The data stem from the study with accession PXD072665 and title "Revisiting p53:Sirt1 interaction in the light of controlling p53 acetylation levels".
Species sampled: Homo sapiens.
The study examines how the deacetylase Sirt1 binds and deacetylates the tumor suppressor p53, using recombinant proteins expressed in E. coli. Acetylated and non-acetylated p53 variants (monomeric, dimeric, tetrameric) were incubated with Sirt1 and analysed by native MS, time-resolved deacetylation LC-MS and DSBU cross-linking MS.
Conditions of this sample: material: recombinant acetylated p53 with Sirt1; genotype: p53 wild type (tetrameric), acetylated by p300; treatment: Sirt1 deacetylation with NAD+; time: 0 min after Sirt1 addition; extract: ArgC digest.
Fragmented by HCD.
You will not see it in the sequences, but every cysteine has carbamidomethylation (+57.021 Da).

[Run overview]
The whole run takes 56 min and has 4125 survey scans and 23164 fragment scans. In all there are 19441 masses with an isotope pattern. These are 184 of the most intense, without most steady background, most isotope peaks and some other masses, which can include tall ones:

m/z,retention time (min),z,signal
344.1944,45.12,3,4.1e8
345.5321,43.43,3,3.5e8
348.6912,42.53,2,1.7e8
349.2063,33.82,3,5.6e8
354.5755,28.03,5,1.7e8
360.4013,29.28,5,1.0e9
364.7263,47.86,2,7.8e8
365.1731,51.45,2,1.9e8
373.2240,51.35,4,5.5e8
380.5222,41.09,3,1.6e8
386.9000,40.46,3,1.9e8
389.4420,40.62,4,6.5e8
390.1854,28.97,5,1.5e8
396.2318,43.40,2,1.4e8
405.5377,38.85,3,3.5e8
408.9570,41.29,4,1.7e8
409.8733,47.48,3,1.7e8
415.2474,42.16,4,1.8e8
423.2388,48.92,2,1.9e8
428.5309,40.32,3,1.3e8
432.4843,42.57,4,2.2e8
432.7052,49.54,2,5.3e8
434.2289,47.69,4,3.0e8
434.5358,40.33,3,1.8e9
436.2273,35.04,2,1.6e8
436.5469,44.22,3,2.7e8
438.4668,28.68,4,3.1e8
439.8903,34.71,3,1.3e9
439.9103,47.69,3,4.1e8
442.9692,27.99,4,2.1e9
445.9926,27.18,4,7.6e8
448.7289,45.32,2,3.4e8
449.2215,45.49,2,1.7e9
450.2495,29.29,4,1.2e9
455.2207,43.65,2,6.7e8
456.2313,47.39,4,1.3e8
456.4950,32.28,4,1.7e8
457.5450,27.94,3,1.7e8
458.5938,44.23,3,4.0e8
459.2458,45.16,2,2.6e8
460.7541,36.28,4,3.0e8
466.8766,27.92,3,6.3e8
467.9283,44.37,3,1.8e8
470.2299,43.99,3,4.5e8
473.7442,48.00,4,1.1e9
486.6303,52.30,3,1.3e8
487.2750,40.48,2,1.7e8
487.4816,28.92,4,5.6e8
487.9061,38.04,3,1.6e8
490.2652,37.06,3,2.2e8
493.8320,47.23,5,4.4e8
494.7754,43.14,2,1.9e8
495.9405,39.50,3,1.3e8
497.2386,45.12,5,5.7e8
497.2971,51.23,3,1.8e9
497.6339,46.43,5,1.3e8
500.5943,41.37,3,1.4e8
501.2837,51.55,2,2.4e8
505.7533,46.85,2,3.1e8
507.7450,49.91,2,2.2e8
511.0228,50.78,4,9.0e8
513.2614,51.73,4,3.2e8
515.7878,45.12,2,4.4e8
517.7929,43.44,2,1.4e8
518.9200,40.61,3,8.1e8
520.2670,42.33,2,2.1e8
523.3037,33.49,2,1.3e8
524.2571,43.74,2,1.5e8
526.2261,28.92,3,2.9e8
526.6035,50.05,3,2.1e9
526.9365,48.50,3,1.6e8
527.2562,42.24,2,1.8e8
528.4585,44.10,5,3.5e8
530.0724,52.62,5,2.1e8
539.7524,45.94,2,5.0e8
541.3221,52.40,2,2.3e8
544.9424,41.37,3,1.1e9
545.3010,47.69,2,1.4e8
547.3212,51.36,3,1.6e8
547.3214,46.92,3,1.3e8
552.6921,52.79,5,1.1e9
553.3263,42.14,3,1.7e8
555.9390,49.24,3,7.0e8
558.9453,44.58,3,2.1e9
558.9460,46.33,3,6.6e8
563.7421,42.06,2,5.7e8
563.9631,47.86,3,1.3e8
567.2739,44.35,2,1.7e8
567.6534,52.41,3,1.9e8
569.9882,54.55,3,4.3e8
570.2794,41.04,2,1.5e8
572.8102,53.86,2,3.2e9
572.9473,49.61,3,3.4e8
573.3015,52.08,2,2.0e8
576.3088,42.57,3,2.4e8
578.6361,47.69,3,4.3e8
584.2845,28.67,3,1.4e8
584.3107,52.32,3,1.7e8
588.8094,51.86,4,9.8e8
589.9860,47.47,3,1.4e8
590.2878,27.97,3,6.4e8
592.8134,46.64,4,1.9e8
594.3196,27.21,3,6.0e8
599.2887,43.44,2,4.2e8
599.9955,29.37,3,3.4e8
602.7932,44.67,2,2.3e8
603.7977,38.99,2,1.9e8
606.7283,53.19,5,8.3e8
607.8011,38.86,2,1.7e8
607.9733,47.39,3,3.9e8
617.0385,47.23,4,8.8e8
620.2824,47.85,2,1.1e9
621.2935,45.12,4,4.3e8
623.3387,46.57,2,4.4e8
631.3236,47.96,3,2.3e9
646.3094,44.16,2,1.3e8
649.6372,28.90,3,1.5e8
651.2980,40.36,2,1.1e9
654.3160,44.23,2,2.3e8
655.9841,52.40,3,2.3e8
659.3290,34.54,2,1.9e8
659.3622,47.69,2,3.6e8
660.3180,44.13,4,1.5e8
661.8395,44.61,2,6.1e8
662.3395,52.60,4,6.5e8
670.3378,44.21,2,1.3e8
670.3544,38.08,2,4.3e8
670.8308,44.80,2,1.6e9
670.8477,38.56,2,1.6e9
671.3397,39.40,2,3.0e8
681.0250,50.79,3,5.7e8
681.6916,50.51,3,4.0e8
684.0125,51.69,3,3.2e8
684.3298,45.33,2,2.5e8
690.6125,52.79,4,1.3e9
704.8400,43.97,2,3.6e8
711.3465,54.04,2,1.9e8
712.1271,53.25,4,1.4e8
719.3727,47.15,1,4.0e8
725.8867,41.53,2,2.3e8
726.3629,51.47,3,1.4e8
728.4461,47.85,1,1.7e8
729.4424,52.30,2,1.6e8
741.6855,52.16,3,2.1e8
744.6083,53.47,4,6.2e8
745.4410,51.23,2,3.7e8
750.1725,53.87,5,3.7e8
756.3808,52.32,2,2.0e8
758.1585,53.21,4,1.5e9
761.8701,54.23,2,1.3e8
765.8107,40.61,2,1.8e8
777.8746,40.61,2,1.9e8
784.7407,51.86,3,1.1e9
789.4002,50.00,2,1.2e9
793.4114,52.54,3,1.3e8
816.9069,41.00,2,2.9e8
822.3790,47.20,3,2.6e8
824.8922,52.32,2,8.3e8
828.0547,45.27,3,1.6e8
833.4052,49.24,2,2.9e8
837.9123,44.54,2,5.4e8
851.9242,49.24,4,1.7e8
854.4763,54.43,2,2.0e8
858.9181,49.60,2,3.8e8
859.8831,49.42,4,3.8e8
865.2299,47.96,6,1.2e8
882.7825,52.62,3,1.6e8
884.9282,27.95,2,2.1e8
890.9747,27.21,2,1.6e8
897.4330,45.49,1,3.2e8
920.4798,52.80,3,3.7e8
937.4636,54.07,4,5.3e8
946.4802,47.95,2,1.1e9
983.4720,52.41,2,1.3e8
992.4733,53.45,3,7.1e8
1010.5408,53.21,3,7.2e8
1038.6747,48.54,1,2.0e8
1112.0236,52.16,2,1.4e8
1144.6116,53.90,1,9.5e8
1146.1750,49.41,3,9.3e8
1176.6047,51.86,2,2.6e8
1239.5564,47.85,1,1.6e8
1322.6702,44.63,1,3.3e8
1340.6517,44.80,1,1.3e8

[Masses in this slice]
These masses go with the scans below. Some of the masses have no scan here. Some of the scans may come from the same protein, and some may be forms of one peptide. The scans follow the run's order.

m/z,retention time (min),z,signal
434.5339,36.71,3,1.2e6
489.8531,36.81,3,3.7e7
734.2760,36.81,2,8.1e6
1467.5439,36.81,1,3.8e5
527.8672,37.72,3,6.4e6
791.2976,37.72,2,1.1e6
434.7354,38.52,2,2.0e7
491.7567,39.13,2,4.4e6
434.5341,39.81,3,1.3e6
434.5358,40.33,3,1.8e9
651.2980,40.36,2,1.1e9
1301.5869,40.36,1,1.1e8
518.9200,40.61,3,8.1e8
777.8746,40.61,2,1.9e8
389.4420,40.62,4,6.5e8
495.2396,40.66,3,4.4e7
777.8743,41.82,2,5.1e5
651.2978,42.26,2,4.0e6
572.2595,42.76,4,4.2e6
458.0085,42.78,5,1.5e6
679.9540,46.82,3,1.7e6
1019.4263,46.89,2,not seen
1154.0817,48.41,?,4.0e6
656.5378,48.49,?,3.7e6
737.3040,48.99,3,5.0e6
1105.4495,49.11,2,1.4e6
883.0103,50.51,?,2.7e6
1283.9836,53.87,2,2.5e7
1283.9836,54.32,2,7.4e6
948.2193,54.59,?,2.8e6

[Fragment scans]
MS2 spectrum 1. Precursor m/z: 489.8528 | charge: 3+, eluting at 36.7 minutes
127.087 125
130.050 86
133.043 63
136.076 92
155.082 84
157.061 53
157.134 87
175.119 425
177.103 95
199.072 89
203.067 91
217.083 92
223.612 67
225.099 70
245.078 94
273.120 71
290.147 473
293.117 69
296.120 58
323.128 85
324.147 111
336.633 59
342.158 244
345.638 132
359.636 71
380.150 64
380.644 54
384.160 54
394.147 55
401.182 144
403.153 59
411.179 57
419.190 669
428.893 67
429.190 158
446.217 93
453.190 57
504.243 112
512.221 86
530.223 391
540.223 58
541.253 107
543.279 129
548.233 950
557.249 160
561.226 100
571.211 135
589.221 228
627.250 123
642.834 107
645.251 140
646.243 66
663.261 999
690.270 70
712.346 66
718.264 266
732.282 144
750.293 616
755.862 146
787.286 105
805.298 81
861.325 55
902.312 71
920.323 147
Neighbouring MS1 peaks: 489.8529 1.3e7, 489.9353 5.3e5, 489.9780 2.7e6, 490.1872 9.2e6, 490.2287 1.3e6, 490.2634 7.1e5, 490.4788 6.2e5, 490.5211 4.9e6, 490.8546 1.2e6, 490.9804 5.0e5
Putative IDs:
1. GFHSCESDEEDR (prob. 99%)
From: NAD-dependent protein deacetylase sirtuin-1 (SIRT1, Q96EB6)
Explained peaks: [(175.119, "y1 +R"), (290.147, "y2 +D"), (419.190, "y3 +E"), (548.233, "y4 +E"), (663.261, "y5 +D"), (750.293, "y6 +S"), (342.158, "b3 +GFH"), (429.190, "b4 +S"), (589.221, "b5 +C"), (718.264, "b6 +E"), (359.636, "b6++"), (805.298, "b7 +S"), (403.153, "b7++"), (920.323, "b8 +D"), (273.120, "y2-NH3"), (401.182, "y3-H2O"), (530.223, "y4-H2O"), (645.251, "y5-H2O"), (323.128, "y5-H2O++"), (732.282, "y6-H2O"), (861.325, "y7-H2O"), (324.147, "b3-H2O"), (411.179, "b4-H2O"), (571.211, "b5-H2O"), (787.286, "b7-H2O"), (394.147, "b7-H2O++"), (902.312, "b8-H2O"), (177.103, "a2"), (561.226, "a5"), (690.270, "a6"), (199.072, "internal ES-H2O"), (203.067, "internal SD"), (217.083, "internal ES"), (225.099, "internal HS"), (245.078, "internal DE"), (133.043, "Imm-C(cam)")]

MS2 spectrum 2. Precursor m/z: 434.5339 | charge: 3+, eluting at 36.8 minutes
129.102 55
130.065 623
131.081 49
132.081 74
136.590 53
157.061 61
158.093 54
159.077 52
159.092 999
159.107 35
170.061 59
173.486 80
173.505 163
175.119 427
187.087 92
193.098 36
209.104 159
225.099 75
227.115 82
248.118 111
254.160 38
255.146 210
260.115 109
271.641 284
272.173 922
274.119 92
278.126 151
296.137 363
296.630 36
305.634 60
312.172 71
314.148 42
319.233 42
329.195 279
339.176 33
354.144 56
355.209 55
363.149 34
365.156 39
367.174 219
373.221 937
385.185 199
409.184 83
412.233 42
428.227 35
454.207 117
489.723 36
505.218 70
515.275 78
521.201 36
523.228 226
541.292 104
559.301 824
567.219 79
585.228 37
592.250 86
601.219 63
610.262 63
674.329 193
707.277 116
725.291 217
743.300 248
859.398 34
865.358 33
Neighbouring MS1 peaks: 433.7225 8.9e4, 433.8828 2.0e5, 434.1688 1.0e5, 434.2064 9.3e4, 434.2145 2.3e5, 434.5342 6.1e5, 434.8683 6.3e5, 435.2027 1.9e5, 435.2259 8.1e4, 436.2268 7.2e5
Putative IDs:
1. ASHASSSDWTPR (prob. 99%)
From: NAD-dependent protein deacetylase sirtuin-1 (SIRT1, Q96EB6)
Explained peaks: [(175.119, "y1 +R"), (272.173, "y2 +P"), (136.590, "y2++"), (373.221, "y3 +T"), (559.301, "y4 +W"), (674.329, "y5 +D"), (159.077, "b2 +AS"), (296.137, "b3 +H"), (367.174, "b4 +A"), (454.207, "b5 +S"), (743.300, "b8 +SSD"), (158.093, "y1-NH3"), (254.160, "y2-H2O"), (255.146, "y2-NH3"), (355.209, "y3-H2O"), (541.292, "y4-H2O"), (271.641, "y4-NH3++"), (278.126, "b3-H2O"), (523.228, "b6-H2O"), (610.262, "b7-H2O"), (305.634, "b7-H2O++"), (725.291, "b8-H2O"), (363.149, "b8-H2O++"), (131.081, "a2"), (209.104, "internal HA"), (225.099, "internal SH"), (159.092, "Imm-W")]

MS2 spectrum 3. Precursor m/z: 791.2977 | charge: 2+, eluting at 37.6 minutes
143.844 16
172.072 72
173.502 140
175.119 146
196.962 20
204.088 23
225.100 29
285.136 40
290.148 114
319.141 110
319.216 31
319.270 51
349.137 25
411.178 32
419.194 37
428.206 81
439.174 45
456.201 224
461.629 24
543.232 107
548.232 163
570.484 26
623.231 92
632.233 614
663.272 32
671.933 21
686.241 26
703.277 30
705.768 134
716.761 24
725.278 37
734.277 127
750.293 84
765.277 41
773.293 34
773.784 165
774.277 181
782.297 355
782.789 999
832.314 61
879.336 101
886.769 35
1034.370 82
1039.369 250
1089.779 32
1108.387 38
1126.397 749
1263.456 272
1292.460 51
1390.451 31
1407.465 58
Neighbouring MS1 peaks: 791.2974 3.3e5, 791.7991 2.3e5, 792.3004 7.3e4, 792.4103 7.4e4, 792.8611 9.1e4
Compared with scan 1, the neutral mass is about 114.04 Da heavier. The peaks in common include scan 1's y1, y2, y3, y4 and y6. Shifted by that mass: that scan's b3 to 456.201 (b4 here), b4 to 543.232 (b5 here), b6 to 832.314 (b7 here), b8 to 1034.370 (b9 here).
Putative IDs:
1. NGFHSCESDEEDR (prob. 99%)
From: NAD-dependent protein deacetylase sirtuin-1 (SIRT1, Q96EB6)
Explained peaks: [(175.119, "y1 +R"), (290.148, "y2 +D"), (419.194, "y3 +E"), (548.232, "y4 +E"), (750.293, "y6 +SD"), (879.336, "y7 +E"), (1039.369, "y8 +C"), (1126.397, "y9 +S"), (1263.456, "y10 +H"), (632.233, "y10++"), (705.768, "y11++ +F"), (734.277, "y12++ +G"), (172.072, "b2 +NG"), (319.141, "b3 +F"), (456.201, "b4 +H"), (543.232, "b5 +S"), (832.314, "b7 +CE"), (1034.370, "b9 +SD"), (1292.460, "b11 +EE"), (1407.465, "b12 +D"), (1108.387, "y9-H2O"), (623.231, "y10-H2O++"), (725.278, "y12-H2O++"), (439.174, "b4-NH3"), (686.241, "b6-NH3"), (1390.451, "b12-NH3"), (428.206, "a4"), (782.297, "precursor-H2O++"), (782.789, "precursor-NH3++"), (225.100, "internal HS"), (285.136, "internal FH")]

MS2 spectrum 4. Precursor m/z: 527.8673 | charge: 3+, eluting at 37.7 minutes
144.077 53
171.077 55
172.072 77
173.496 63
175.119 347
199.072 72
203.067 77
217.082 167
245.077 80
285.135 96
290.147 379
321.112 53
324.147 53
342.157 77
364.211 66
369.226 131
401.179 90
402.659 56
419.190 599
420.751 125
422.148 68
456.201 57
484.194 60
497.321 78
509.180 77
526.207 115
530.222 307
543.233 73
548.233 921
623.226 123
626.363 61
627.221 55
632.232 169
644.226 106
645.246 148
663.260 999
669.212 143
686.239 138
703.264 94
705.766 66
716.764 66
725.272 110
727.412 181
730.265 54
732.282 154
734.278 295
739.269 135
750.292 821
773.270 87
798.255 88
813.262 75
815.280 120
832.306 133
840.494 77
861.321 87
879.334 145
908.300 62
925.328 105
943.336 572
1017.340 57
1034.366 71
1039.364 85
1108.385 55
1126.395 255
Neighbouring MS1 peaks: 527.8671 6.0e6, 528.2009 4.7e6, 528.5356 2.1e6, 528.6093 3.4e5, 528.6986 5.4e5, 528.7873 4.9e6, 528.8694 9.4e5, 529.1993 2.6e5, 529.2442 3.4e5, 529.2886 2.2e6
Same neutral mass as scan 3, in a different charge state and at about the same time. The peaks in common include scan 3's y4, y6, y7, y8, y9, y10++, y11++ and y12++.
Putative IDs:
1. NGFHSCESDEEDR (prob. 99%)
From: NAD-dependent protein deacetylase sirtuin-1 (SIRT1, Q96EB6)
Explained peaks: [(175.119, "y1 +R"), (290.147, "y2 +D"), (419.190, "y3 +E"), (548.233, "y4 +E"), (663.260, "y5 +D"), (750.292, "y6 +S"), (879.334, "y7 +E"), (1039.364, "y8 +C"), (1126.395, "y9 +S"), (632.232, "y10++ +H"), (705.766, "y11++ +F"), (734.278, "y12++ +G"), (172.072, "b2 +NG"), (456.201, "b4 +FH"), (543.233, "b5 +S"), (703.264, "b6 +C"), (832.306, "b7 +E"), (1034.366, "b9 +SD"), (401.179, "y3-H2O"), (530.222, "y4-H2O"), (645.246, "y5-H2O"), (732.282, "y6-H2O"), (861.321, "y7-H2O"), (1108.385, "y9-H2O"), (623.226, "y10-H2O++"), (725.272, "y12-H2O++"), (526.207, "b5-NH3"), (686.239, "b6-NH3"), (815.280, "b7-NH3"), (1017.340, "b9-NH3"), (144.077, "a2"), (199.072, "internal ES-H2O"), (203.067, "internal SD"), (217.082, "internal ES"), (245.077, "internal DE"), (285.135, "internal FH"), (342.157, "internal GFH")]

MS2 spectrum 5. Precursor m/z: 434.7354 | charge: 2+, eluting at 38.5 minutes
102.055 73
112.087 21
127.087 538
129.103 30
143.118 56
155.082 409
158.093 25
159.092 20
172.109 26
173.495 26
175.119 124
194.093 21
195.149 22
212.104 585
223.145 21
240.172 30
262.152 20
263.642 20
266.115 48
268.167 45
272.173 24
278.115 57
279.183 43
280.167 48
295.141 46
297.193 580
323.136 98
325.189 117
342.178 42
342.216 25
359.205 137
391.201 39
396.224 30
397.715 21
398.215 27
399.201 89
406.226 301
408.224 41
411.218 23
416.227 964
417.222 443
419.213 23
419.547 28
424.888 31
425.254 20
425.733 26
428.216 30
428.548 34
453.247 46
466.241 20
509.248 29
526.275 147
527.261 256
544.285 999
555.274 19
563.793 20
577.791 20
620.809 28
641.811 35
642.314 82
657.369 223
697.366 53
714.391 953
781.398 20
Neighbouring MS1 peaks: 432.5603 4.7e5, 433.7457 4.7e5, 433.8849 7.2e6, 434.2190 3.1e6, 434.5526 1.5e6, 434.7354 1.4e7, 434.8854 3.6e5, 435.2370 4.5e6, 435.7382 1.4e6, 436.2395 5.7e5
Putative IDs:
1. GPGLQGPSR (prob. 99%)
From: NAD-dependent protein deacetylase sirtuin-1 (SIRT1, Q96EB6)
Explained peaks: [(175.119, "y1 +R"), (262.152, "y2 +S"), (359.205, "y3 +P"), (416.227, "y4 +G"), (544.285, "y5 +Q"), (657.369, "y6 +L"), (714.391, "y7 +G"), (406.226, "y8++ +P"), (155.082, "b2 +GP"), (212.104, "b3 +G"), (325.189, "b4 +L"), (453.247, "b5 +Q"), (158.093, "y1-NH3"), (342.178, "y3-NH3"), (398.215, "y4-H2O"), (399.201, "y4-NH3"), (526.275, "y5-H2O"), (527.261, "y5-NH3"), (263.642, "y5-H2O++"), (697.366, "y7-NH3"), (397.715, "y8-NH3++"), (194.093, "b3-H2O"), (127.087, "a2"), (297.193, "a4"), (425.254, "a5"), (425.733, "precursor-H2O++"), (268.167, "internal PGL"), (396.224, "internal PGLQ"), (112.087, "Imm-R-NH3")]

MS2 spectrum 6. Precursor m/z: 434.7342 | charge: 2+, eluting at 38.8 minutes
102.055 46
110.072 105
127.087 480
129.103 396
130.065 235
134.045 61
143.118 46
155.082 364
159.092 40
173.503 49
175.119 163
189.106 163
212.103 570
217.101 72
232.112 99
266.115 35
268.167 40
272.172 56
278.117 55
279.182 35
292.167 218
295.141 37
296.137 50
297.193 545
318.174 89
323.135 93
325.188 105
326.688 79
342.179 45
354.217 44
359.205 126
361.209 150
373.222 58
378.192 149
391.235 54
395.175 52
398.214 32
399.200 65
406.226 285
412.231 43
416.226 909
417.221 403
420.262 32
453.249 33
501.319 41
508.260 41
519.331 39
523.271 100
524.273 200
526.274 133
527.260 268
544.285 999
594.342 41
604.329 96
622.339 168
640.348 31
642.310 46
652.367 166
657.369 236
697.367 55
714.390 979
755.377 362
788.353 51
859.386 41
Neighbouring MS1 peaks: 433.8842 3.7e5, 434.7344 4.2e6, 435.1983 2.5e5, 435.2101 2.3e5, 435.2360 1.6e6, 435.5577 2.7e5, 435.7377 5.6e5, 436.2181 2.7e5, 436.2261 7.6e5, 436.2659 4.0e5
Same precursor as scan 5 and at about the same time. Shared peaks include scan 5's b5, y1, y3, y4, y5, y6, y7 and y8++.
Putative IDs:
1. GPGLQGPSR (prob. 99%)
From: NAD-dependent protein deacetylase sirtuin-1 (SIRT1, Q96EB6)
Explained peaks: [(175.119, "y1 +R"), (359.205, "y3 +PS"), (416.226, "y4 +G"), (544.285, "y5 +Q"), (657.369, "y6 +L"), (714.390, "y7 +G"), (406.226, "y8++ +P"), (155.082, "b2 +GP"), (212.103, "b3 +G"), (325.188, "b4 +L"), (453.249, "b5 +Q"), (342.179, "y3-NH3"), (398.214, "y4-H2O"), (399.200, "y4-NH3"), (526.274, "y5-H2O"), (527.260, "y5-NH3"), (640.348, "y6-NH3"), (697.367, "y7-NH3"), (127.087, "a2"), (297.193, "a4"), (268.167, "internal PGL")]

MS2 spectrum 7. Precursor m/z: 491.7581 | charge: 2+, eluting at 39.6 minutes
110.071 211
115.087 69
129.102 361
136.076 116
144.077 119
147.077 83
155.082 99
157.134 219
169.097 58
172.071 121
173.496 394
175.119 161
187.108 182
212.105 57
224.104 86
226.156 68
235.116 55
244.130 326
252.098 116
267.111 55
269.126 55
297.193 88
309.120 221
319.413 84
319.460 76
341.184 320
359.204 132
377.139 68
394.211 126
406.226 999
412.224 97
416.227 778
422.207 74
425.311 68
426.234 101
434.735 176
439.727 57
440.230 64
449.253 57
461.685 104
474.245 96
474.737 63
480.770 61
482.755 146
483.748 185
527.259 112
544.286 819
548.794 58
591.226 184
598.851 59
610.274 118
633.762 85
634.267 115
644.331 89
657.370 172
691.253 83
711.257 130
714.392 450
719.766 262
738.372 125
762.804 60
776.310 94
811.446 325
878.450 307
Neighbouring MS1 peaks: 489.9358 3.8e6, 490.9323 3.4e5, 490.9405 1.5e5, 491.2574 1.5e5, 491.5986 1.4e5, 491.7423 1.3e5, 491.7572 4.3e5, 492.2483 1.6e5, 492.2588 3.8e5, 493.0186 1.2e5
Against scan 5, this peptide measures about 114.05 Da heavier. Recurring here: scan 5's y1, y3, y4, y5, y6, y7 and y8++. Moved by the same mass: that scan's b2 to 269.126 (b3 here).
Putative IDs:
1. NGPGLQGPSR (prob. 99%)
From: NAD-dependent protein deacetylase sirtuin-1 (SIRT1, Q96EB6)
Explained peaks: [(175.119, "y1 +R"), (359.204, "y3 +PS"), (416.227, "y4 +G"), (544.286, "y5 +Q"), (657.370, "y6 +L"), (714.392, "y7 +G"), (811.446, "y8 +P"), (406.226, "y8++"), (434.735, "y9++ +G"), (172.071, "b2 +NG"), (269.126, "b3 +P"), (527.259, "y5-NH3"), (252.098, "b3-NH3"), (309.120, "b4-NH3"), (422.207, "b5-NH3"), (144.077, "a2"), (482.755, "precursor-H2O++"), (155.082, "internal GP"), (212.105, "internal GPG")]

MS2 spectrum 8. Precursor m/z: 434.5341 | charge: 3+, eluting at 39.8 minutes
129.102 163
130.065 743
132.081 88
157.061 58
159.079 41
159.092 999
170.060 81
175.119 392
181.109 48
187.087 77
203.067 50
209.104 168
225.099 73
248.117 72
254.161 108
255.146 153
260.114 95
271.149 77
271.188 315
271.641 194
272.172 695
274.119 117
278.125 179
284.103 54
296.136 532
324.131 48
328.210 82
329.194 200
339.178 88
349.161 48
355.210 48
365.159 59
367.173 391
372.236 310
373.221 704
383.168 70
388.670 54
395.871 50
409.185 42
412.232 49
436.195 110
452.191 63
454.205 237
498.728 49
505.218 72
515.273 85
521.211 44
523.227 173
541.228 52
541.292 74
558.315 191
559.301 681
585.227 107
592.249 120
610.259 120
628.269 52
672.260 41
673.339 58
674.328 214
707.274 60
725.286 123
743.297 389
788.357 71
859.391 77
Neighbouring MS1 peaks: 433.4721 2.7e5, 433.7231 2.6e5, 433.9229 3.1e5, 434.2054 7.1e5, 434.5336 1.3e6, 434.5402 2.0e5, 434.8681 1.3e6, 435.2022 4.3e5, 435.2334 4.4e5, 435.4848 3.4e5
The same precursor as scan 2, but 3 min later. The peaks in common include that scan's b4, b5, b8, y1, y2, y3, y4 and y5.
Putative IDs:
1. ASHASSSDWTPR (prob. 99%)
From: NAD-dependent protein deacetylase sirtuin-1 (SIRT1, Q96EB6)
Explained peaks: [(175.119, "y1 +R"), (272.172, "y2 +P"), (373.221, "y3 +T"), (559.301, "y4 +W"), (674.328, "y5 +D"), (159.079, "b2 +AS"), (296.136, "b3 +H"), (367.173, "b4 +A"), (454.205, "b5 +S"), (628.269, "b7 +SS"), (743.297, "b8 +D"), (254.161, "y2-H2O"), (255.146, "y2-NH3"), (355.210, "y3-H2O"), (541.292, "y4-H2O"), (271.149, "y4-H2O++"), (271.641, "y4-NH3++"), (278.125, "b3-H2O"), (349.161, "b4-H2O"), (436.195, "b5-H2O"), (523.227, "b6-H2O"), (610.259, "b7-H2O"), (725.286, "b8-H2O"), (339.178, "a4"), (181.109, "internal HA-CO"), (203.067, "internal SD"), (209.104, "internal HA"), (225.099, "internal SH"), (383.168, "internal SHAS"), (159.092, "Imm-W")]

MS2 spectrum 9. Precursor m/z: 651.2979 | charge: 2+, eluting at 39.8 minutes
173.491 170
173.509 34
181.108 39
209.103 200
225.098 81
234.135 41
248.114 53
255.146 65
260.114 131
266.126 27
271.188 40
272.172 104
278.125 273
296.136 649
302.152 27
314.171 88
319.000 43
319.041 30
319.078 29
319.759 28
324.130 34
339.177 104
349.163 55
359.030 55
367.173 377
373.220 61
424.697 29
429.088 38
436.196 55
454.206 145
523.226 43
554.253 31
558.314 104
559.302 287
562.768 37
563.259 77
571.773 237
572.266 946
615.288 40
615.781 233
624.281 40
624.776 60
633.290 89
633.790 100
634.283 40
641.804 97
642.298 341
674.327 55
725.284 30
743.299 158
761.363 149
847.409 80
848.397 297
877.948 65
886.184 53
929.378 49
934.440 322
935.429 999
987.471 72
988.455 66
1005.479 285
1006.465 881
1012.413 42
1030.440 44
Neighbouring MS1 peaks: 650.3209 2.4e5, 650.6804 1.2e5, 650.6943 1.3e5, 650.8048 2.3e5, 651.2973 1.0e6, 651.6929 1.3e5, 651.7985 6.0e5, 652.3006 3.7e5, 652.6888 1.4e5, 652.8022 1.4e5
Same neutral mass as scan 8, at another charge and at about the same time. The peaks in common include that scan's b3, b4, b5, b8, y2, y3, y4 and y5.
Putative IDs:
1. ASHASSSDWTPR (prob. 99%)
From: NAD-dependent protein deacetylase sirtuin-1 (SIRT1, Q96EB6)
Explained peaks: [(272.172, "y2 +PR"), (373.220, "y3 +T"), (559.302, "y4 +W"), (674.327, "y5 +D"), (761.363, "y6 +S"), (848.397, "y7 +S"), (424.697, "y7++"), (935.429, "y8 +S"), (1006.465, "y9 +A"), (572.266, "y10++ +H"), (615.781, "y11++ +S"), (296.136, "b3 +ASH"), (367.173, "b4 +A"), (454.206, "b5 +S"), (743.299, "b8 +SSD"), (929.378, "b9 +W"), (1030.440, "b10 +T"), (255.146, "y2-NH3"), (988.455, "y9-H2O"), (563.259, "y10-H2O++"), (278.125, "b3-H2O"), (349.163, "b4-H2O"), (436.196, "b5-H2O"), (523.226, "b6-H2O"), (725.284, "b8-H2O"), (1012.413, "b10-H2O"), (339.177, "a4"), (642.298, "precursor-H2O++"), (181.108, "internal HA-CO"), (209.103, "internal HA"), (225.098, "internal SH")]

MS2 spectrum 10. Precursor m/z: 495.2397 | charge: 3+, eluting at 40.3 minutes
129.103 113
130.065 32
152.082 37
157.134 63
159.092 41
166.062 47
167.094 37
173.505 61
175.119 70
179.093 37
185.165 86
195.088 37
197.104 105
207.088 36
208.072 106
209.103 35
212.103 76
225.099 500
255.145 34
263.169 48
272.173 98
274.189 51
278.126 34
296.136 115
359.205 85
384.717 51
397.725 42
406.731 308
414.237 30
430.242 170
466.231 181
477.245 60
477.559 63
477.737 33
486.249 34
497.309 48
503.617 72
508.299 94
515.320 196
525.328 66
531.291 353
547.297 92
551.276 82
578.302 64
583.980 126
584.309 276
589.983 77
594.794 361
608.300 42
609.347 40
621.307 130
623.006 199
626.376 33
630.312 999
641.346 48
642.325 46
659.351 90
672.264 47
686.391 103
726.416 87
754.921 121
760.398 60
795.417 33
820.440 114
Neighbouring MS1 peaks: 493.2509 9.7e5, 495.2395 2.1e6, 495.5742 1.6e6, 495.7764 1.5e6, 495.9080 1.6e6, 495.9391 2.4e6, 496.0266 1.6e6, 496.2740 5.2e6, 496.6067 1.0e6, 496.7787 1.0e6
Putative IDs:
1. SHASSSDWTPRPR (prob. 99%)
From: NAD-dependent protein deacetylase sirtuin-1 (SIRT1, Q96EB6)
Explained peaks: [(175.119, "y1 +R"), (272.173, "y2 +P"), (525.328, "y4 +PR"), (263.169, "y4++"), (626.376, "y5 +T"), (406.731, "y6++ +W"), (551.276, "y9++ +SSD"), (594.794, "y10++ +S"), (630.312, "y11++ +A"), (466.231, "y12+++ +H"), (225.099, "b2 +SH"), (296.136, "b3 +A"), (672.264, "b7"), (255.145, "y2-NH3"), (508.299, "y4-NH3"), (609.347, "y5-NH3"), (397.725, "y6-H2O++"), (621.307, "y11-H2O++"), (207.088, "b2-H2O"), (278.126, "b3-H2O"), (197.104, "a2"), (209.103, "internal HA"), (159.092, "Imm-W")]

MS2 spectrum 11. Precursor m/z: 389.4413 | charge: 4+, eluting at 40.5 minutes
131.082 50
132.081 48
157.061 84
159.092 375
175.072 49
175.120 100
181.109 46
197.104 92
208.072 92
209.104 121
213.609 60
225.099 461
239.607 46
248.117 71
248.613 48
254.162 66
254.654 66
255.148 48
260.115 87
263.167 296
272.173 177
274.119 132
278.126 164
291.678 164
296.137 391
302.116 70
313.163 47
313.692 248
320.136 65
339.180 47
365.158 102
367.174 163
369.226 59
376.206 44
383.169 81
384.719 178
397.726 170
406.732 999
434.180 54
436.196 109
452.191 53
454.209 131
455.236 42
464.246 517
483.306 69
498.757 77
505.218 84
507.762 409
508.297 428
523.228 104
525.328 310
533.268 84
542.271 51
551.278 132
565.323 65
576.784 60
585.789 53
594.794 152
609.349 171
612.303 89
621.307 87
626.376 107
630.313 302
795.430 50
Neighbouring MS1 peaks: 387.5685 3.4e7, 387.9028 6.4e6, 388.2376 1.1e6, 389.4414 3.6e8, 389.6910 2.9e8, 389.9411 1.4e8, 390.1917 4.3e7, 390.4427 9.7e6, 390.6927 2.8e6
Against scan 10, this peptide measures about 71.04 Da heavier. The peaks in common include scan 10's y2, y4, y4++, y5, y6++, y9++, y10++ and y11++. Moved by the same mass: scan 10's b2 to 296.137 (b3 here), b3 to 367.174 (b4 here).
Putative IDs:
1. ASHASSSDWTPRPR (prob. 99%)
From: NAD-dependent protein deacetylase sirtuin-1 (SIRT1, Q96EB6)
Explained peaks: [(175.120, "y1 +R"), (272.173, "y2 +P"), (525.328, "y4 +PR"), (263.167, "y4++"), (626.376, "y5 +T"), (313.692, "y5++"), (406.732, "y6++ +W"), (464.246, "y7++ +D"), (507.762, "y8++ +S"), (551.278, "y9++ +S"), (594.794, "y10++ +S"), (630.313, "y11++ +A"), (296.137, "b3 +ASH"), (367.174, "b4 +A"), (454.209, "b5 +S"), (254.162, "y2-H2O"), (255.148, "y2-NH3"), (508.297, "y4-NH3"), (254.654, "y4-NH3++"), (609.349, "y5-NH3"), (795.430, "y6-NH3"), (397.726, "y6-H2O++"), (455.236, "y7-H2O++"), (498.757, "y8-H2O++"), (542.271, "y9-H2O++"), (585.789, "y10-H2O++"), (621.307, "y11-H2O++"), (278.126, "b3-H2O"), (436.196, "b5-H2O"), (523.228, "b6-H2O"), (131.082, "a2"), (339.180, "a4"), (157.061, "internal SS-H2O"), (175.072, "internal SS"), (181.109, "internal HA-CO"), (197.104, "internal SH-CO"), (209.104, "internal HA"), (225.099, "internal SH"), (274.119, "internal DW-CO"), (302.116, "internal DW"), (383.169, "internal SHAS"), (159.092, "Imm-W")]

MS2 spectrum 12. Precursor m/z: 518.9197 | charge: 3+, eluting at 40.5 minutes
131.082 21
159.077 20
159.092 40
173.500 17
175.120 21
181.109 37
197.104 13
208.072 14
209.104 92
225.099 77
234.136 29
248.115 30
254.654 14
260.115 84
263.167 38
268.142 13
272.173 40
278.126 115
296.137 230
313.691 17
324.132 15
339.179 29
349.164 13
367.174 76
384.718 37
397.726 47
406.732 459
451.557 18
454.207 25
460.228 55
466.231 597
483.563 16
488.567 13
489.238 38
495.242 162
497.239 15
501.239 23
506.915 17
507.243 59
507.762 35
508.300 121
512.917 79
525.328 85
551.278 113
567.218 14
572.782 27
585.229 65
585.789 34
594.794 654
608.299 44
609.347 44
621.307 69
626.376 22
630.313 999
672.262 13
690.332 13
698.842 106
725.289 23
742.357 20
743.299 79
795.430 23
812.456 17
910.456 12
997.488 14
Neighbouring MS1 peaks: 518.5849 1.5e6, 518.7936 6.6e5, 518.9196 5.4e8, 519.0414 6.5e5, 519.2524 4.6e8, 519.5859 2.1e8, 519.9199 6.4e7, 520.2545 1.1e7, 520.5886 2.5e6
The same neutral mass as scan 11, at another charge and at about the same time. Recurring here: that scan's y4++, y5, y5++, y6++, y8++, y9++, y10++ and y11++.
Putative IDs:
1. ASHASSSDWTPRPR (prob. 99%)
From: NAD-dependent protein deacetylase sirtuin-1 (SIRT1, Q96EB6)
Explained peaks: [(175.120, "y1 +R"), (272.173, "y2 +P"), (525.328, "y4 +PR"), (263.167, "y4++"), (626.376, "y5 +T"), (313.691, "y5++"), (812.456, "y6 +W"), (406.732, "y6++"), (507.762, "y8++ +SD"), (551.278, "y9++ +S"), (594.794, "y10++ +S"), (630.313, "y11++ +A"), (698.842, "y12++ +H"), (466.231, "y12+++"), (742.357, "y13++ +S"), (495.242, "y13+++"), (159.077, "b2 +AS"), (296.137, "b3 +H"), (367.174, "b4 +A"), (454.207, "b5 +S"), (743.299, "b8 +SSD"), (508.300, "y4-NH3"), (254.654, "y4-NH3++"), (609.347, "y5-NH3"), (795.430, "y6-NH3"), (397.726, "y6-H2O++"), (910.456, "y7-NH3"), (997.488, "y8-NH3"), (585.789, "y10-H2O++"), (621.307, "y11-H2O++"), (690.332, "y12-NH3++"), (278.126, "b3-H2O"), (349.164, "b4-H2O"), (725.289, "b8-H2O"), (131.082, "a2"), (268.142, "a3"), (339.179, "a4"), (512.917, "precursor-H2O+++"), (181.109, "internal HA-CO"), (197.104, "internal SH-CO"), (209.104, "internal HA"), (225.099, "internal SH"), (159.092, "Imm-W")]

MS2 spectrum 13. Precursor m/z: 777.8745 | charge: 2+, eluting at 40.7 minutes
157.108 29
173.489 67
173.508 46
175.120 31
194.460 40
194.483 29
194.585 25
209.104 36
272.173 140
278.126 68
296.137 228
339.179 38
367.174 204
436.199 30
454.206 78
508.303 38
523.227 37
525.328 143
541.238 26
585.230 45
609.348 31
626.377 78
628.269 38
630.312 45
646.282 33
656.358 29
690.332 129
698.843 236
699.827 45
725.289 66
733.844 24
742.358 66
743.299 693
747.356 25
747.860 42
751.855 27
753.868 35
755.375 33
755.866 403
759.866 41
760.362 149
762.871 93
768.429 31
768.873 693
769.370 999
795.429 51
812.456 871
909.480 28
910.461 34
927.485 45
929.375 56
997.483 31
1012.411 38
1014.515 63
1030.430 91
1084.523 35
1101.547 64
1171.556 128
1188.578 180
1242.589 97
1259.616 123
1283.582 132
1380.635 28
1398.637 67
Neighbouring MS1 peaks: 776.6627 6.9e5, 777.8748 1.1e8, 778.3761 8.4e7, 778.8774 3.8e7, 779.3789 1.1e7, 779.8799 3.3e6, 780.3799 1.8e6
The same neutral mass as scan 11, in a different charge state and at about the same time. Recurring here: scan 11's b3, b4, b5, y1, y2, y4, y5 and y11++.
Putative IDs:
1. ASHASSSDWTPRPR (prob. 99%)
From: NAD-dependent protein deacetylase sirtuin-1 (SIRT1, Q96EB6)
Explained peaks: [(175.120, "y1 +R"), (272.173, "y2 +P"), (525.328, "y4 +PR"), (626.377, "y5 +T"), (812.456, "y6 +W"), (927.485, "y7 +D"), (1014.515, "y8 +S"), (1101.547, "y9 +S"), (1188.578, "y10 +S"), (1259.616, "y11 +A"), (630.312, "y11++"), (698.843, "y12++ +H"), (742.358, "y13++ +S"), (296.137, "b3 +ASH"), (367.174, "b4 +A"), (454.206, "b5 +S"), (541.238, "b6 +S"), (628.269, "b7 +S"), (743.299, "b8 +D"), (929.375, "b9 +W"), (1030.430, "b10 +T"), (1283.582, "b12 +PR"), (1380.635, "b13 +P"), (157.108, "y1-H2O"), (508.303, "y4-NH3"), (609.348, "y5-NH3"), (795.429, "y6-NH3"), (909.480, "y7-H2O"), (910.461, "y7-NH3"), (997.483, "y8-NH3"), (1084.523, "y9-NH3"), (1171.556, "y10-NH3"), (1242.589, "y11-NH3"), (690.332, "y12-NH3++"), (733.844, "y13-NH3++"), (278.126, "b3-H2O"), (436.199, "b5-H2O"), (523.227, "b6-H2O"), (725.289, "b8-H2O"), (1012.411, "b10-H2O"), (339.179, "a4"), (768.873, "precursor-H2O++"), (769.370, "precursor-NH3++"), (209.104, "internal HA")]

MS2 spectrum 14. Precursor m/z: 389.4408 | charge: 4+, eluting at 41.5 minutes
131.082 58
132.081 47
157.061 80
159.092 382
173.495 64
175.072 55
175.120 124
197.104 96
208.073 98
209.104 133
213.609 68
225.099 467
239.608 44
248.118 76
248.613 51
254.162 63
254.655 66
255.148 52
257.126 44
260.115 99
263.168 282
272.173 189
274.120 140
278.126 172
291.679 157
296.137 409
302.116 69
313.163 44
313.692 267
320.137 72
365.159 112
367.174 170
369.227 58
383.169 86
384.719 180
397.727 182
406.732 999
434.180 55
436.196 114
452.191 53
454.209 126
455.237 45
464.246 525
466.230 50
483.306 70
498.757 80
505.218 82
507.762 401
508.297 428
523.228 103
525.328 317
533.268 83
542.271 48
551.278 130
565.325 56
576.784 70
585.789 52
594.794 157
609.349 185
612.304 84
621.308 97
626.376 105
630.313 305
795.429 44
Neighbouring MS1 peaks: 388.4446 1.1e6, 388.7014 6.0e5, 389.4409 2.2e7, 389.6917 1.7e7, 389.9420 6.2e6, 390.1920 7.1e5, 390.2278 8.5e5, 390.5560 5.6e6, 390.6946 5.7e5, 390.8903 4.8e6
Same neutral mass as scan 13, in a different charge state. Recurring here: that scan's b3, b4, b5, y1, y2, y4, y5 and y11++.
Putative IDs:
1. ASHASSSDWTPRPR (prob. 99%)
From: NAD-dependent protein deacetylase sirtuin-1 (SIRT1, Q96EB6)
Explained peaks: [(175.120, "y1 +R"), (272.173, "y2 +P"), (525.328, "y4 +PR"), (263.168, "y4++"), (626.376, "y5 +T"), (313.692, "y5++"), (406.732, "y6++ +W"), (464.246, "y7++ +D"), (507.762, "y8++ +S"), (551.278, "y9++ +S"), (594.794, "y10++ +S"), (630.313, "y11++ +A"), (466.230, "y12+++ +H"), (296.137, "b3 +ASH"), (367.174, "b4 +A"), (454.209, "b5 +S"), (254.162, "y2-H2O"), (255.148, "y2-NH3"), (508.297, "y4-NH3"), (254.655, "y4-NH3++"), (609.349, "y5-NH3"), (795.429, "y6-NH3"), (397.727, "y6-H2O++"), (455.237, "y7-H2O++"), (498.757, "y8-H2O++"), (542.271, "y9-H2O++"), (585.789, "y10-H2O++"), (621.308, "y11-H2O++"), (278.126, "b3-H2O"), (436.196, "b5-H2O"), (523.228, "b6-H2O"), (131.082, "a2"), (157.061, "internal SS-H2O"), (175.072, "internal SS"), (197.104, "internal SH-CO"), (209.104, "internal HA"), (225.099, "internal SH"), (274.120, "internal DW-CO"), (302.116, "internal DW"), (383.169, "internal SHAS"), (159.092, "Imm-W")]

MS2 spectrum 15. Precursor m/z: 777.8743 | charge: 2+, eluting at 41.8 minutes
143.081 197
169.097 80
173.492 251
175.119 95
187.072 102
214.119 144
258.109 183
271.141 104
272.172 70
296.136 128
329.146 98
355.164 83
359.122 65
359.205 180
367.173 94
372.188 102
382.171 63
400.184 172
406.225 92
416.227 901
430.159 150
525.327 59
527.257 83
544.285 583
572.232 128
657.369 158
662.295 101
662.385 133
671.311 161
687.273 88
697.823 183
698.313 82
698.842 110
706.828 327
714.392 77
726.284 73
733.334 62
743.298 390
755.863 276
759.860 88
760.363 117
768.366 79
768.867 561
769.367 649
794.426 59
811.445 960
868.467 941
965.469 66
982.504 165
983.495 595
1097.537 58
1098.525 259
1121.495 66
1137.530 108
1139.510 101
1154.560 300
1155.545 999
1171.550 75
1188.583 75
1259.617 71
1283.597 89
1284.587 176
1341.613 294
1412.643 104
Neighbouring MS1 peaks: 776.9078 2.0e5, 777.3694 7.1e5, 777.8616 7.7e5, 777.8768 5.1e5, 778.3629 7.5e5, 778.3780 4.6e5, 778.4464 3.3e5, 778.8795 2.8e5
Same neutral mass as scan 14, in a different charge state and at about the same time. Shared peaks include scan 14's b3, b4, y1, y2 and y4.
Putative IDs:
1. ASHASSSDWTPRPR (prob. 99%)
From: NAD-dependent protein deacetylase sirtuin-1 (SIRT1, Q96EB6)
Explained peaks: [(175.119, "y1 +R"), (272.172, "y2 +P"), (525.327, "y4 +PR"), (1188.583, "y10"), (1259.617, "y11 +A"), (698.842, "y12++ +H"), (296.136, "b3 +ASH"), (367.173, "b4 +A"), (743.298, "b8"), (1171.550, "y10-NH3"), (768.867, "precursor-H2O++"), (769.367, "precursor-NH3++")]

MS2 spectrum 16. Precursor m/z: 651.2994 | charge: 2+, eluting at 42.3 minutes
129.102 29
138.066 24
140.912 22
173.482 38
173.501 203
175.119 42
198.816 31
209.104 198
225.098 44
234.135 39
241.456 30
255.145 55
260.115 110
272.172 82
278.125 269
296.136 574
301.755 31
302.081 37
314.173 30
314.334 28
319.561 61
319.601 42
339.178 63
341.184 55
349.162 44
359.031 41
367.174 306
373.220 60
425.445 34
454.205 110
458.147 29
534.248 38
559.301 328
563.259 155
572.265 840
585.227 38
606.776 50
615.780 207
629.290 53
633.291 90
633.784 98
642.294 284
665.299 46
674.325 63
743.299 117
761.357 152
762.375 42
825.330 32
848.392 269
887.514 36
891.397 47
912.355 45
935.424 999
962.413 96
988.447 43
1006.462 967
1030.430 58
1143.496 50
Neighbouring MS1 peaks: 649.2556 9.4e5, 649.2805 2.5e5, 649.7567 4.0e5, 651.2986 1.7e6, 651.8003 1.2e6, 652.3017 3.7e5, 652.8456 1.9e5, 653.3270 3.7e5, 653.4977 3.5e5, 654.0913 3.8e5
The same precursor as scan 9, but 2 min later. Recurring here: scan 9's y4, y5, y6, y7, y8, y9, y10++ and y11++.
Putative IDs:
1. ASHASSSDWTPR (prob. 99%)
From: NAD-dependent protein deacetylase sirtuin-1 (SIRT1, Q96EB6)
Explained peaks: [(175.119, "y1 +R"), (272.172, "y2 +P"), (373.220, "y3 +T"), (559.301, "y4 +W"), (674.325, "y5 +D"), (761.357, "y6 +S"), (848.392, "y7 +S"), (935.424, "y8 +S"), (1006.462, "y9 +A"), (572.265, "y10++ +H"), (615.780, "y11++ +S"), (296.136, "b3 +ASH"), (367.174, "b4 +A"), (454.205, "b5 +S"), (743.299, "b8 +SSD"), (1030.430, "b10 +WT"), (255.145, "y2-NH3"), (988.447, "y9-H2O"), (563.259, "y10-H2O++"), (606.776, "y11-H2O++"), (278.125, "b3-H2O"), (349.162, "b4-H2O"), (339.178, "a4"), (642.294, "precursor-H2O++"), (209.104, "internal HA"), (225.098, "internal SH")]

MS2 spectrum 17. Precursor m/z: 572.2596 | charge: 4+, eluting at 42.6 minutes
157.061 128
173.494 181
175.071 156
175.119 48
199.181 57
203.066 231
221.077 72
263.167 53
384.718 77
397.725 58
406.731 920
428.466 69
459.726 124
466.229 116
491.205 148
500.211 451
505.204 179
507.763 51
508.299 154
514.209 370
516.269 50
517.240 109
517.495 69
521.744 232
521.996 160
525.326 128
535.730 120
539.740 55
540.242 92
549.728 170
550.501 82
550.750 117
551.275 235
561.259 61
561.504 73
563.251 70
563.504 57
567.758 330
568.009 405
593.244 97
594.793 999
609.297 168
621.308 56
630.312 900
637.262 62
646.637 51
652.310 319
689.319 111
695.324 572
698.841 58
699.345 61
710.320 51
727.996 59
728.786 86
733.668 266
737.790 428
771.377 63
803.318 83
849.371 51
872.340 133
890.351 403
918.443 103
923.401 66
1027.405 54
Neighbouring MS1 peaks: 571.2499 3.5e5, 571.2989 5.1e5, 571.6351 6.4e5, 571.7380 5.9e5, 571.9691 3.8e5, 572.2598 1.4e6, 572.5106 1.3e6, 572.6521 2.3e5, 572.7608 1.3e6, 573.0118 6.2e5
Against scan 12, this peptide measures about 731.27 Da heavier. Shared peaks include that scan's y4++, y6++, y8++, y9++, y10++, y11++, y12++ and y12+++. Moved by the same mass: scan 12's b2 to 890.351 (b8 here), b3 to 1027.405 (b9 here).
Putative IDs:
1. SDEEDRASHASSSDWTPRPR (prob. 99%)
From: NAD-dependent protein deacetylase sirtuin-1 (SIRT1, Q96EB6)
Explained peaks: [(175.119, "y1 +R"), (525.326, "y4 +PRP"), (263.167, "y4++"), (406.731, "y6++ +WT"), (507.763, "y8++ +SD"), (551.275, "y9++ +S"), (594.793, "y10++ +S"), (630.312, "y11++ +A"), (698.841, "y12++ +H"), (466.229, "y12+++"), (609.297, "y16+++"), (652.310, "y17+++ +E"), (695.324, "y18+++ +E"), (521.744, "y18++++"), (733.668, "y19+++ +D"), (550.501, "y19++++"), (203.066, "b2 +SD"), (803.318, "b7"), (890.351, "b8 +S"), (1027.405, "b9 +H"), (514.209, "b9++"), (549.728, "b10++ +A"), (593.244, "b11++ +S"), (737.790, "b14++ +SSD"), (508.299, "y4-NH3"), (397.725, "y6-H2O++"), (621.308, "y11-H2O++"), (872.340, "b8-H2O"), (505.204, "b9-H2O++"), (728.786, "b14-H2O++"), (175.071, "a2"), (567.758, "precursor-H2O++++"), (568.009, "precursor-NH3++++"), (500.211, "internal DWTP"), (521.996, "y18++++ iso1"), (550.750, "y19++++ iso1"), (699.345, "y12++ iso1")]

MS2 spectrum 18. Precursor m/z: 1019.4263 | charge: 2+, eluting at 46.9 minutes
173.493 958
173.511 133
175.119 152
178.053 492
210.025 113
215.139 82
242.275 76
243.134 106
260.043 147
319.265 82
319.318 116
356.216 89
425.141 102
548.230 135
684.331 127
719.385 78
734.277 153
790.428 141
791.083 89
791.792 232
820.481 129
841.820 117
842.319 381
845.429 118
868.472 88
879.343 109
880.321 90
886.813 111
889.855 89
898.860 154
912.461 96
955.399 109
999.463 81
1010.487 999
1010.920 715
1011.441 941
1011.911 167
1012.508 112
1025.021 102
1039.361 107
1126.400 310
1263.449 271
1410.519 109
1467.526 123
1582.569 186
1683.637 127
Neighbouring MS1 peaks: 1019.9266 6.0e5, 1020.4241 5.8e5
Relative to scan 3, the neutral mass is about 456.26 Da heavier. The peaks in common include that scan's y1, y4, y7, y8, y9, y10 and y12++. Moved by the same mass: that scan's b4 to 912.461 (b8 here).
Putative IDs:
1. EIITNGFHSCESDEEDR (prob. 99%)
From: NAD-dependent protein deacetylase sirtuin-1 (SIRT1, Q96EB6)
Explained peaks: [(175.119, "y1 +R"), (548.230, "y4 +EED"), (879.343, "y7 +ESD"), (1039.361, "y8 +C"), (1126.400, "y9 +S"), (1263.449, "y10 +H"), (1410.519, "y11 +F"), (1467.526, "y12 +G"), (734.277, "y12++"), (841.820, "y14++ +TN"), (243.134, "b2 +EI"), (356.216, "b3 +I"), (912.461, "b8"), (889.855, "y15-NH3++"), (215.139, "a2"), (1010.920, "precursor-NH3++")]

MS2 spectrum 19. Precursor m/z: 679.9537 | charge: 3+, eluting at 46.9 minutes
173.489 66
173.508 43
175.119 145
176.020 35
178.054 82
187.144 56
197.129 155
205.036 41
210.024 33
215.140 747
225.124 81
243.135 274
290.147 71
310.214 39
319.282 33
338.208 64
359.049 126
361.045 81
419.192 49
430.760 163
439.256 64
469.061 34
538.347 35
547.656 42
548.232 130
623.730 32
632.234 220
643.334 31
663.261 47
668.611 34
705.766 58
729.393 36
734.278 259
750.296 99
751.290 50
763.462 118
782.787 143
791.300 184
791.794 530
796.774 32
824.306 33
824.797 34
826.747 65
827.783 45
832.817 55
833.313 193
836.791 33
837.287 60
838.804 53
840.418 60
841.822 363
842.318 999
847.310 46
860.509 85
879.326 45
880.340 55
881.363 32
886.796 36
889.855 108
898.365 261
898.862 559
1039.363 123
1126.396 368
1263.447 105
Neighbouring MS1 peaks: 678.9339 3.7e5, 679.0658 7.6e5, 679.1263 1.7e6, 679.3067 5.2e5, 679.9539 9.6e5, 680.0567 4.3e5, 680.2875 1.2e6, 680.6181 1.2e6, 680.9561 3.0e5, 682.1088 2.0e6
The same neutral mass as scan 18, in a different charge state and at about the same time. Shared peaks include that scan's y1, y4, y7, y8, y9, y10, y12++ and y14++.
Putative IDs:
1. EIITNGFHSCESDEEDR (prob. 99%)
From: NAD-dependent protein deacetylase sirtuin-1 (SIRT1, Q96EB6)
Explained peaks: [(175.119, "y1 +R"), (290.147, "y2 +D"), (419.192, "y3 +E"), (548.232, "y4 +E"), (663.261, "y5 +D"), (750.296, "y6 +S"), (879.326, "y7 +E"), (1039.363, "y8 +C"), (1126.396, "y9 +S"), (1263.447, "y10 +H"), (632.234, "y10++"), (705.766, "y11++ +F"), (734.278, "y12++ +G"), (791.300, "y13++ +N"), (841.822, "y14++ +T"), (898.365, "y15++ +I"), (243.135, "b2 +EI"), (782.787, "y13-NH3++"), (832.817, "y14-H2O++"), (833.313, "y14-NH3++"), (889.855, "y15-NH3++"), (225.124, "b2-H2O"), (338.208, "b3-H2O"), (439.256, "b4-H2O"), (215.140, "a2"), (898.862, "y15++ iso1")]

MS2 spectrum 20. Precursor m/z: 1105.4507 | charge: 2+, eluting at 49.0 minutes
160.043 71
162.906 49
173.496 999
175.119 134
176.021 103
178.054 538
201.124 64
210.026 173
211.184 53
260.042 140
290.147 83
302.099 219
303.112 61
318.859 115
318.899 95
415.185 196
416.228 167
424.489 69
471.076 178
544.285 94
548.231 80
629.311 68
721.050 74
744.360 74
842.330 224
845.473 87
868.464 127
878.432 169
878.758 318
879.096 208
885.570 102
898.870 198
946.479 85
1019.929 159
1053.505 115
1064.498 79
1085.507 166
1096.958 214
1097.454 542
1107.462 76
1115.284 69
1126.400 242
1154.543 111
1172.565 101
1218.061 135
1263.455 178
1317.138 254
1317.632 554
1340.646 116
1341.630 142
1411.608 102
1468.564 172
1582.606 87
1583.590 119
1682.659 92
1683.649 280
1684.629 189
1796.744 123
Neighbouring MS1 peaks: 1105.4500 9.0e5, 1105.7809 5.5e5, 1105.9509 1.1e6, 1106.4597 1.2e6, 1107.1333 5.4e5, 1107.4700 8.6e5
Relative to scan 19, the neutral mass is about 172.05 Da heavier. Shared peaks include scan 19's y1, y2, y4, y9 and y10. Shifted by that mass: that scan's b2 to 415.185 (b4 here).
Putative IDs:
1. GDEIITNGFHSCESDEEDR (prob. 99%)
From: NAD-dependent protein deacetylase sirtuin-1 (SIRT1, Q96EB6)
Explained peaks: [(175.119, "y1 +R"), (290.147, "y2 +D"), (548.231, "y4 +EE"), (1126.400, "y9"), (1263.455, "y10 +H"), (1682.659, "y14"), (302.099, "b3 +GDE"), (415.185, "b4 +I"), (629.311, "b6 +IT"), (1096.958, "precursor-NH3++"), (1097.454, "precursor-NH3++ iso1")]

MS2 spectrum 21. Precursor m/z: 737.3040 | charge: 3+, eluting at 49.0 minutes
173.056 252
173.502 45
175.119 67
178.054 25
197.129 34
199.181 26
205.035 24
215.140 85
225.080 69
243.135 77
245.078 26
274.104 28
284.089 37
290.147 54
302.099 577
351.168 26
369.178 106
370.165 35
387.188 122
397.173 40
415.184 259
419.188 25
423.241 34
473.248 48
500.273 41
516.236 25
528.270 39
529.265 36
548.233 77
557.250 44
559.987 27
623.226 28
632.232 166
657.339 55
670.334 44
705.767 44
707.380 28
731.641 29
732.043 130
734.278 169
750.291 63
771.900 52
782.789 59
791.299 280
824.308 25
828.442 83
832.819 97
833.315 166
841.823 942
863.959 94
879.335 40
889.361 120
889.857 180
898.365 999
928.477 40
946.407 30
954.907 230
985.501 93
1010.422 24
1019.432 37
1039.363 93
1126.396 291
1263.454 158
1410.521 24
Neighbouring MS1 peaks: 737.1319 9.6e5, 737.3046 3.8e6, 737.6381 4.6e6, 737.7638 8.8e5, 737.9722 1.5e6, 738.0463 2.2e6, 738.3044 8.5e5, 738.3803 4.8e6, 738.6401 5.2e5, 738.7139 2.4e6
The same neutral mass as scan 20, in a different charge state and at about the same time. The peaks in common include that scan's b3, b4, y1, y2, y4, y9 and y10.
Putative IDs:
1. GDEIITNGFHSCESDEEDR (prob. 99%)
From: NAD-dependent protein deacetylase sirtuin-1 (SIRT1, Q96EB6)
Explained peaks: [(175.119, "y1 +R"), (290.147, "y2 +D"), (419.188, "y3 +E"), (548.233, "y4 +E"), (750.291, "y6 +SD"), (879.335, "y7 +E"), (1039.363, "y8 +C"), (1126.396, "y9 +S"), (1263.454, "y10 +H"), (632.232, "y10++"), (1410.521, "y11 +F"), (705.767, "y11++"), (734.278, "y12++ +G"), (791.299, "y13++ +N"), (841.823, "y14++ +T"), (898.365, "y15++ +I"), (954.907, "y16++ +I"), (1019.432, "y17++ +E"), (173.056, "b2 +GD"), (302.099, "b3 +E"), (415.184, "b4 +I"), (528.270, "b5 +I"), (623.226, "y10-H2O++"), (782.789, "y13-NH3++"), (832.819, "y14-H2O++"), (833.315, "y14-NH3++"), (889.361, "y15-H2O++"), (889.857, "y15-NH3++"), (1010.422, "y17-H2O++"), (284.089, "b3-H2O"), (397.173, "b4-H2O"), (274.104, "a3"), (387.188, "a4"), (500.273, "a5"), (197.129, "internal IT-H2O"), (215.140, "internal IT"), (243.135, "internal EI"), (245.078, "internal DE")]

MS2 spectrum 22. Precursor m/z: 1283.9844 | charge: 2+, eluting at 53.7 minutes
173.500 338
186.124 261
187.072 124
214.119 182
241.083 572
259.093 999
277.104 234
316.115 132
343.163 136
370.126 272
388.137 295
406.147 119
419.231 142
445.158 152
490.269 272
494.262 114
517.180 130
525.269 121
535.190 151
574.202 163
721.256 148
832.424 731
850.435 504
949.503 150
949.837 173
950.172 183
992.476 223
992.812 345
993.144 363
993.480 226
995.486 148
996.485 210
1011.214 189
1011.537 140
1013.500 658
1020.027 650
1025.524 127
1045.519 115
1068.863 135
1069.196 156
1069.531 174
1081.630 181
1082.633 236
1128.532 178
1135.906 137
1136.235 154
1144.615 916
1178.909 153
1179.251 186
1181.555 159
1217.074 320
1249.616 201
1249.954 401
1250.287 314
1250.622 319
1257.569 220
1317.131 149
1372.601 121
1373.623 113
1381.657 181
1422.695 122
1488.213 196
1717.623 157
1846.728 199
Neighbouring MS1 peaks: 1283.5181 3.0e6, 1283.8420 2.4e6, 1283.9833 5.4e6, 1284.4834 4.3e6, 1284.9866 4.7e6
Putative IDs:
1. EPPLADNLYDEDDDDEGEEEEE (prob. 90%)
From: NAD-dependent protein deacetylase sirtuin-1 (SIRT1, Q96EB6)
Explained peaks: [(277.104, "y2 +EE"), (406.147, "y3 +E"), (535.190, "y4 +E"), (721.256, "y6 +GE"), (850.435, "b8"), (1013.500, "b9 +Y"), (1128.532, "b10 +D"), (1257.569, "b11 +E"), (1372.601, "b12 +D"), (1846.728, "b16"), (259.093, "y2-H2O"), (388.137, "y3-H2O"), (517.180, "y4-H2O"), (419.231, "b4-H2O"), (490.269, "b5-H2O"), (832.424, "b8-H2O"), (995.486, "b9-H2O"), (996.485, "b9-NH3"), (316.115, "internal EGE"), (343.163, "internal DNL"), (445.158, "internal EGEE"), (494.262, "internal PPLAD")]

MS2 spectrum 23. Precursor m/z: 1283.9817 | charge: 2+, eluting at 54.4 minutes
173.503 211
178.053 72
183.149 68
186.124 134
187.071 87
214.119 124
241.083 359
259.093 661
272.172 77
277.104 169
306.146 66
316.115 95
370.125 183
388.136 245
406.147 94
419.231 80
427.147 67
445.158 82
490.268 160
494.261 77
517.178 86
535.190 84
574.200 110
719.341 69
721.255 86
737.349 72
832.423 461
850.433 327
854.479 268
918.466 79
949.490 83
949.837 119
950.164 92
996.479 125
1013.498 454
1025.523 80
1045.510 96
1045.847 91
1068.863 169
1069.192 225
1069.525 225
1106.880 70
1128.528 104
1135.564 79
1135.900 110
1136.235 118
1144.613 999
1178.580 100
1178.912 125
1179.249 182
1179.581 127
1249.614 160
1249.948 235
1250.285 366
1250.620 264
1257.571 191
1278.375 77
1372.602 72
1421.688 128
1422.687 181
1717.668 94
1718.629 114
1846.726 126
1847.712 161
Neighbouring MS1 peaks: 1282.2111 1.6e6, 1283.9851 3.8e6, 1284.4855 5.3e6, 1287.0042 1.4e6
The same precursor as scan 22. The peaks in common include scan 22's b10, b11, b12, b16, y2, y3, y4 and y6.
Putative IDs:
1. EPPLADNLYDEDDDDEGEEEEE (prob. 99%)
From: NAD-dependent protein deacetylase sirtuin-1 (SIRT1, Q96EB6)
Explained peaks: [(277.104, "y2 +EE"), (406.147, "y3 +E"), (535.190, "y4 +E"), (721.255, "y6 +GE"), (737.349, "b7"), (850.433, "b8 +L"), (1013.498, "b9 +Y"), (1128.528, "b10 +D"), (1257.571, "b11 +E"), (1372.602, "b12 +D"), (1717.668, "b15 +DDD"), (1846.726, "b16 +E"), (259.093, "y2-H2O"), (388.136, "y3-H2O"), (517.178, "y4-H2O"), (306.146, "b3-H2O"), (419.231, "b4-H2O"), (490.268, "b5-H2O"), (719.341, "b7-H2O"), (832.423, "b8-H2O"), (996.479, "b9-NH3"), (316.115, "internal EGE"), (445.158, "internal EGEE"), (494.261, "internal PPLAD")]

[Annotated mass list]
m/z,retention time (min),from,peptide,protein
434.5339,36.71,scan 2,ASHASSSDWTPR,SIRT1
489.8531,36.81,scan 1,GFHSCESDEEDR,SIRT1
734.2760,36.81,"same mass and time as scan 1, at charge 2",GFHSCESDEEDR,SIRT1
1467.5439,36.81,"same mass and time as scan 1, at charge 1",GFHSCESDEEDR,SIRT1
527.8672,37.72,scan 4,NGFHSCESDEEDR,SIRT1
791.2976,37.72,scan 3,NGFHSCESDEEDR,SIRT1
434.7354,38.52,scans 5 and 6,GPGLQGPSR,SIRT1
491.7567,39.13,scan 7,NGPGLQGPSR,SIRT1
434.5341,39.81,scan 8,ASHASSSDWTPR,SIRT1
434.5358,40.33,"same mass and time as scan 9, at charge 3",ASHASSSDWTPR,SIRT1
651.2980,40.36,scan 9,ASHASSSDWTPR,SIRT1
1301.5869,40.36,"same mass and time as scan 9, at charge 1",ASHASSSDWTPR,SIRT1
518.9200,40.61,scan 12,ASHASSSDWTPRPR,SIRT1
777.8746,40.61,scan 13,ASHASSSDWTPRPR,SIRT1
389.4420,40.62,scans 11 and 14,ASHASSSDWTPRPR,SIRT1
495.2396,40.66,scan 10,SHASSSDWTPRPR,SIRT1
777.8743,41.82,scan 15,ASHASSSDWTPRPR,SIRT1
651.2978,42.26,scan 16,ASHASSSDWTPR,SIRT1
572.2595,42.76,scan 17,SDEEDRASHASSSDWTPRPR,SIRT1
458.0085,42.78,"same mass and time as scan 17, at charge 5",SDEEDRASHASSSDWTPRPR,SIRT1
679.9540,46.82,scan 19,EIITNGFHSCESDEEDR,SIRT1
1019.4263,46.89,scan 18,EIITNGFHSCESDEEDR,SIRT1
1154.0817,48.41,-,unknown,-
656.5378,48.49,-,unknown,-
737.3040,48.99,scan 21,GDEIITNGFHSCESDEEDR,SIRT1
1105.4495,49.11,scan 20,GDEIITNGFHSCESDEEDR,SIRT1
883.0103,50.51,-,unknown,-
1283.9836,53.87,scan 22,EPPLADNLYDEDDDDEGEEEEE,SIRT1
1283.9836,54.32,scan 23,EPPLADNLYDEDDDDEGEEEEE,SIRT1
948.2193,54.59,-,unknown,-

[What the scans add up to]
- Scans 1, 2, 3, 4, 5, 6, 7, 8, 9, 10, 11, 12, 13, 14, 15, 16, 17, 18, 19, 20, 21, 22 and 23: 11 peptides of NAD-dependent protein deacetylase sirtuin-1 (SIRT1, Q96EB6). These scans cover residues 103-134 and 149-181 of its 747 residues.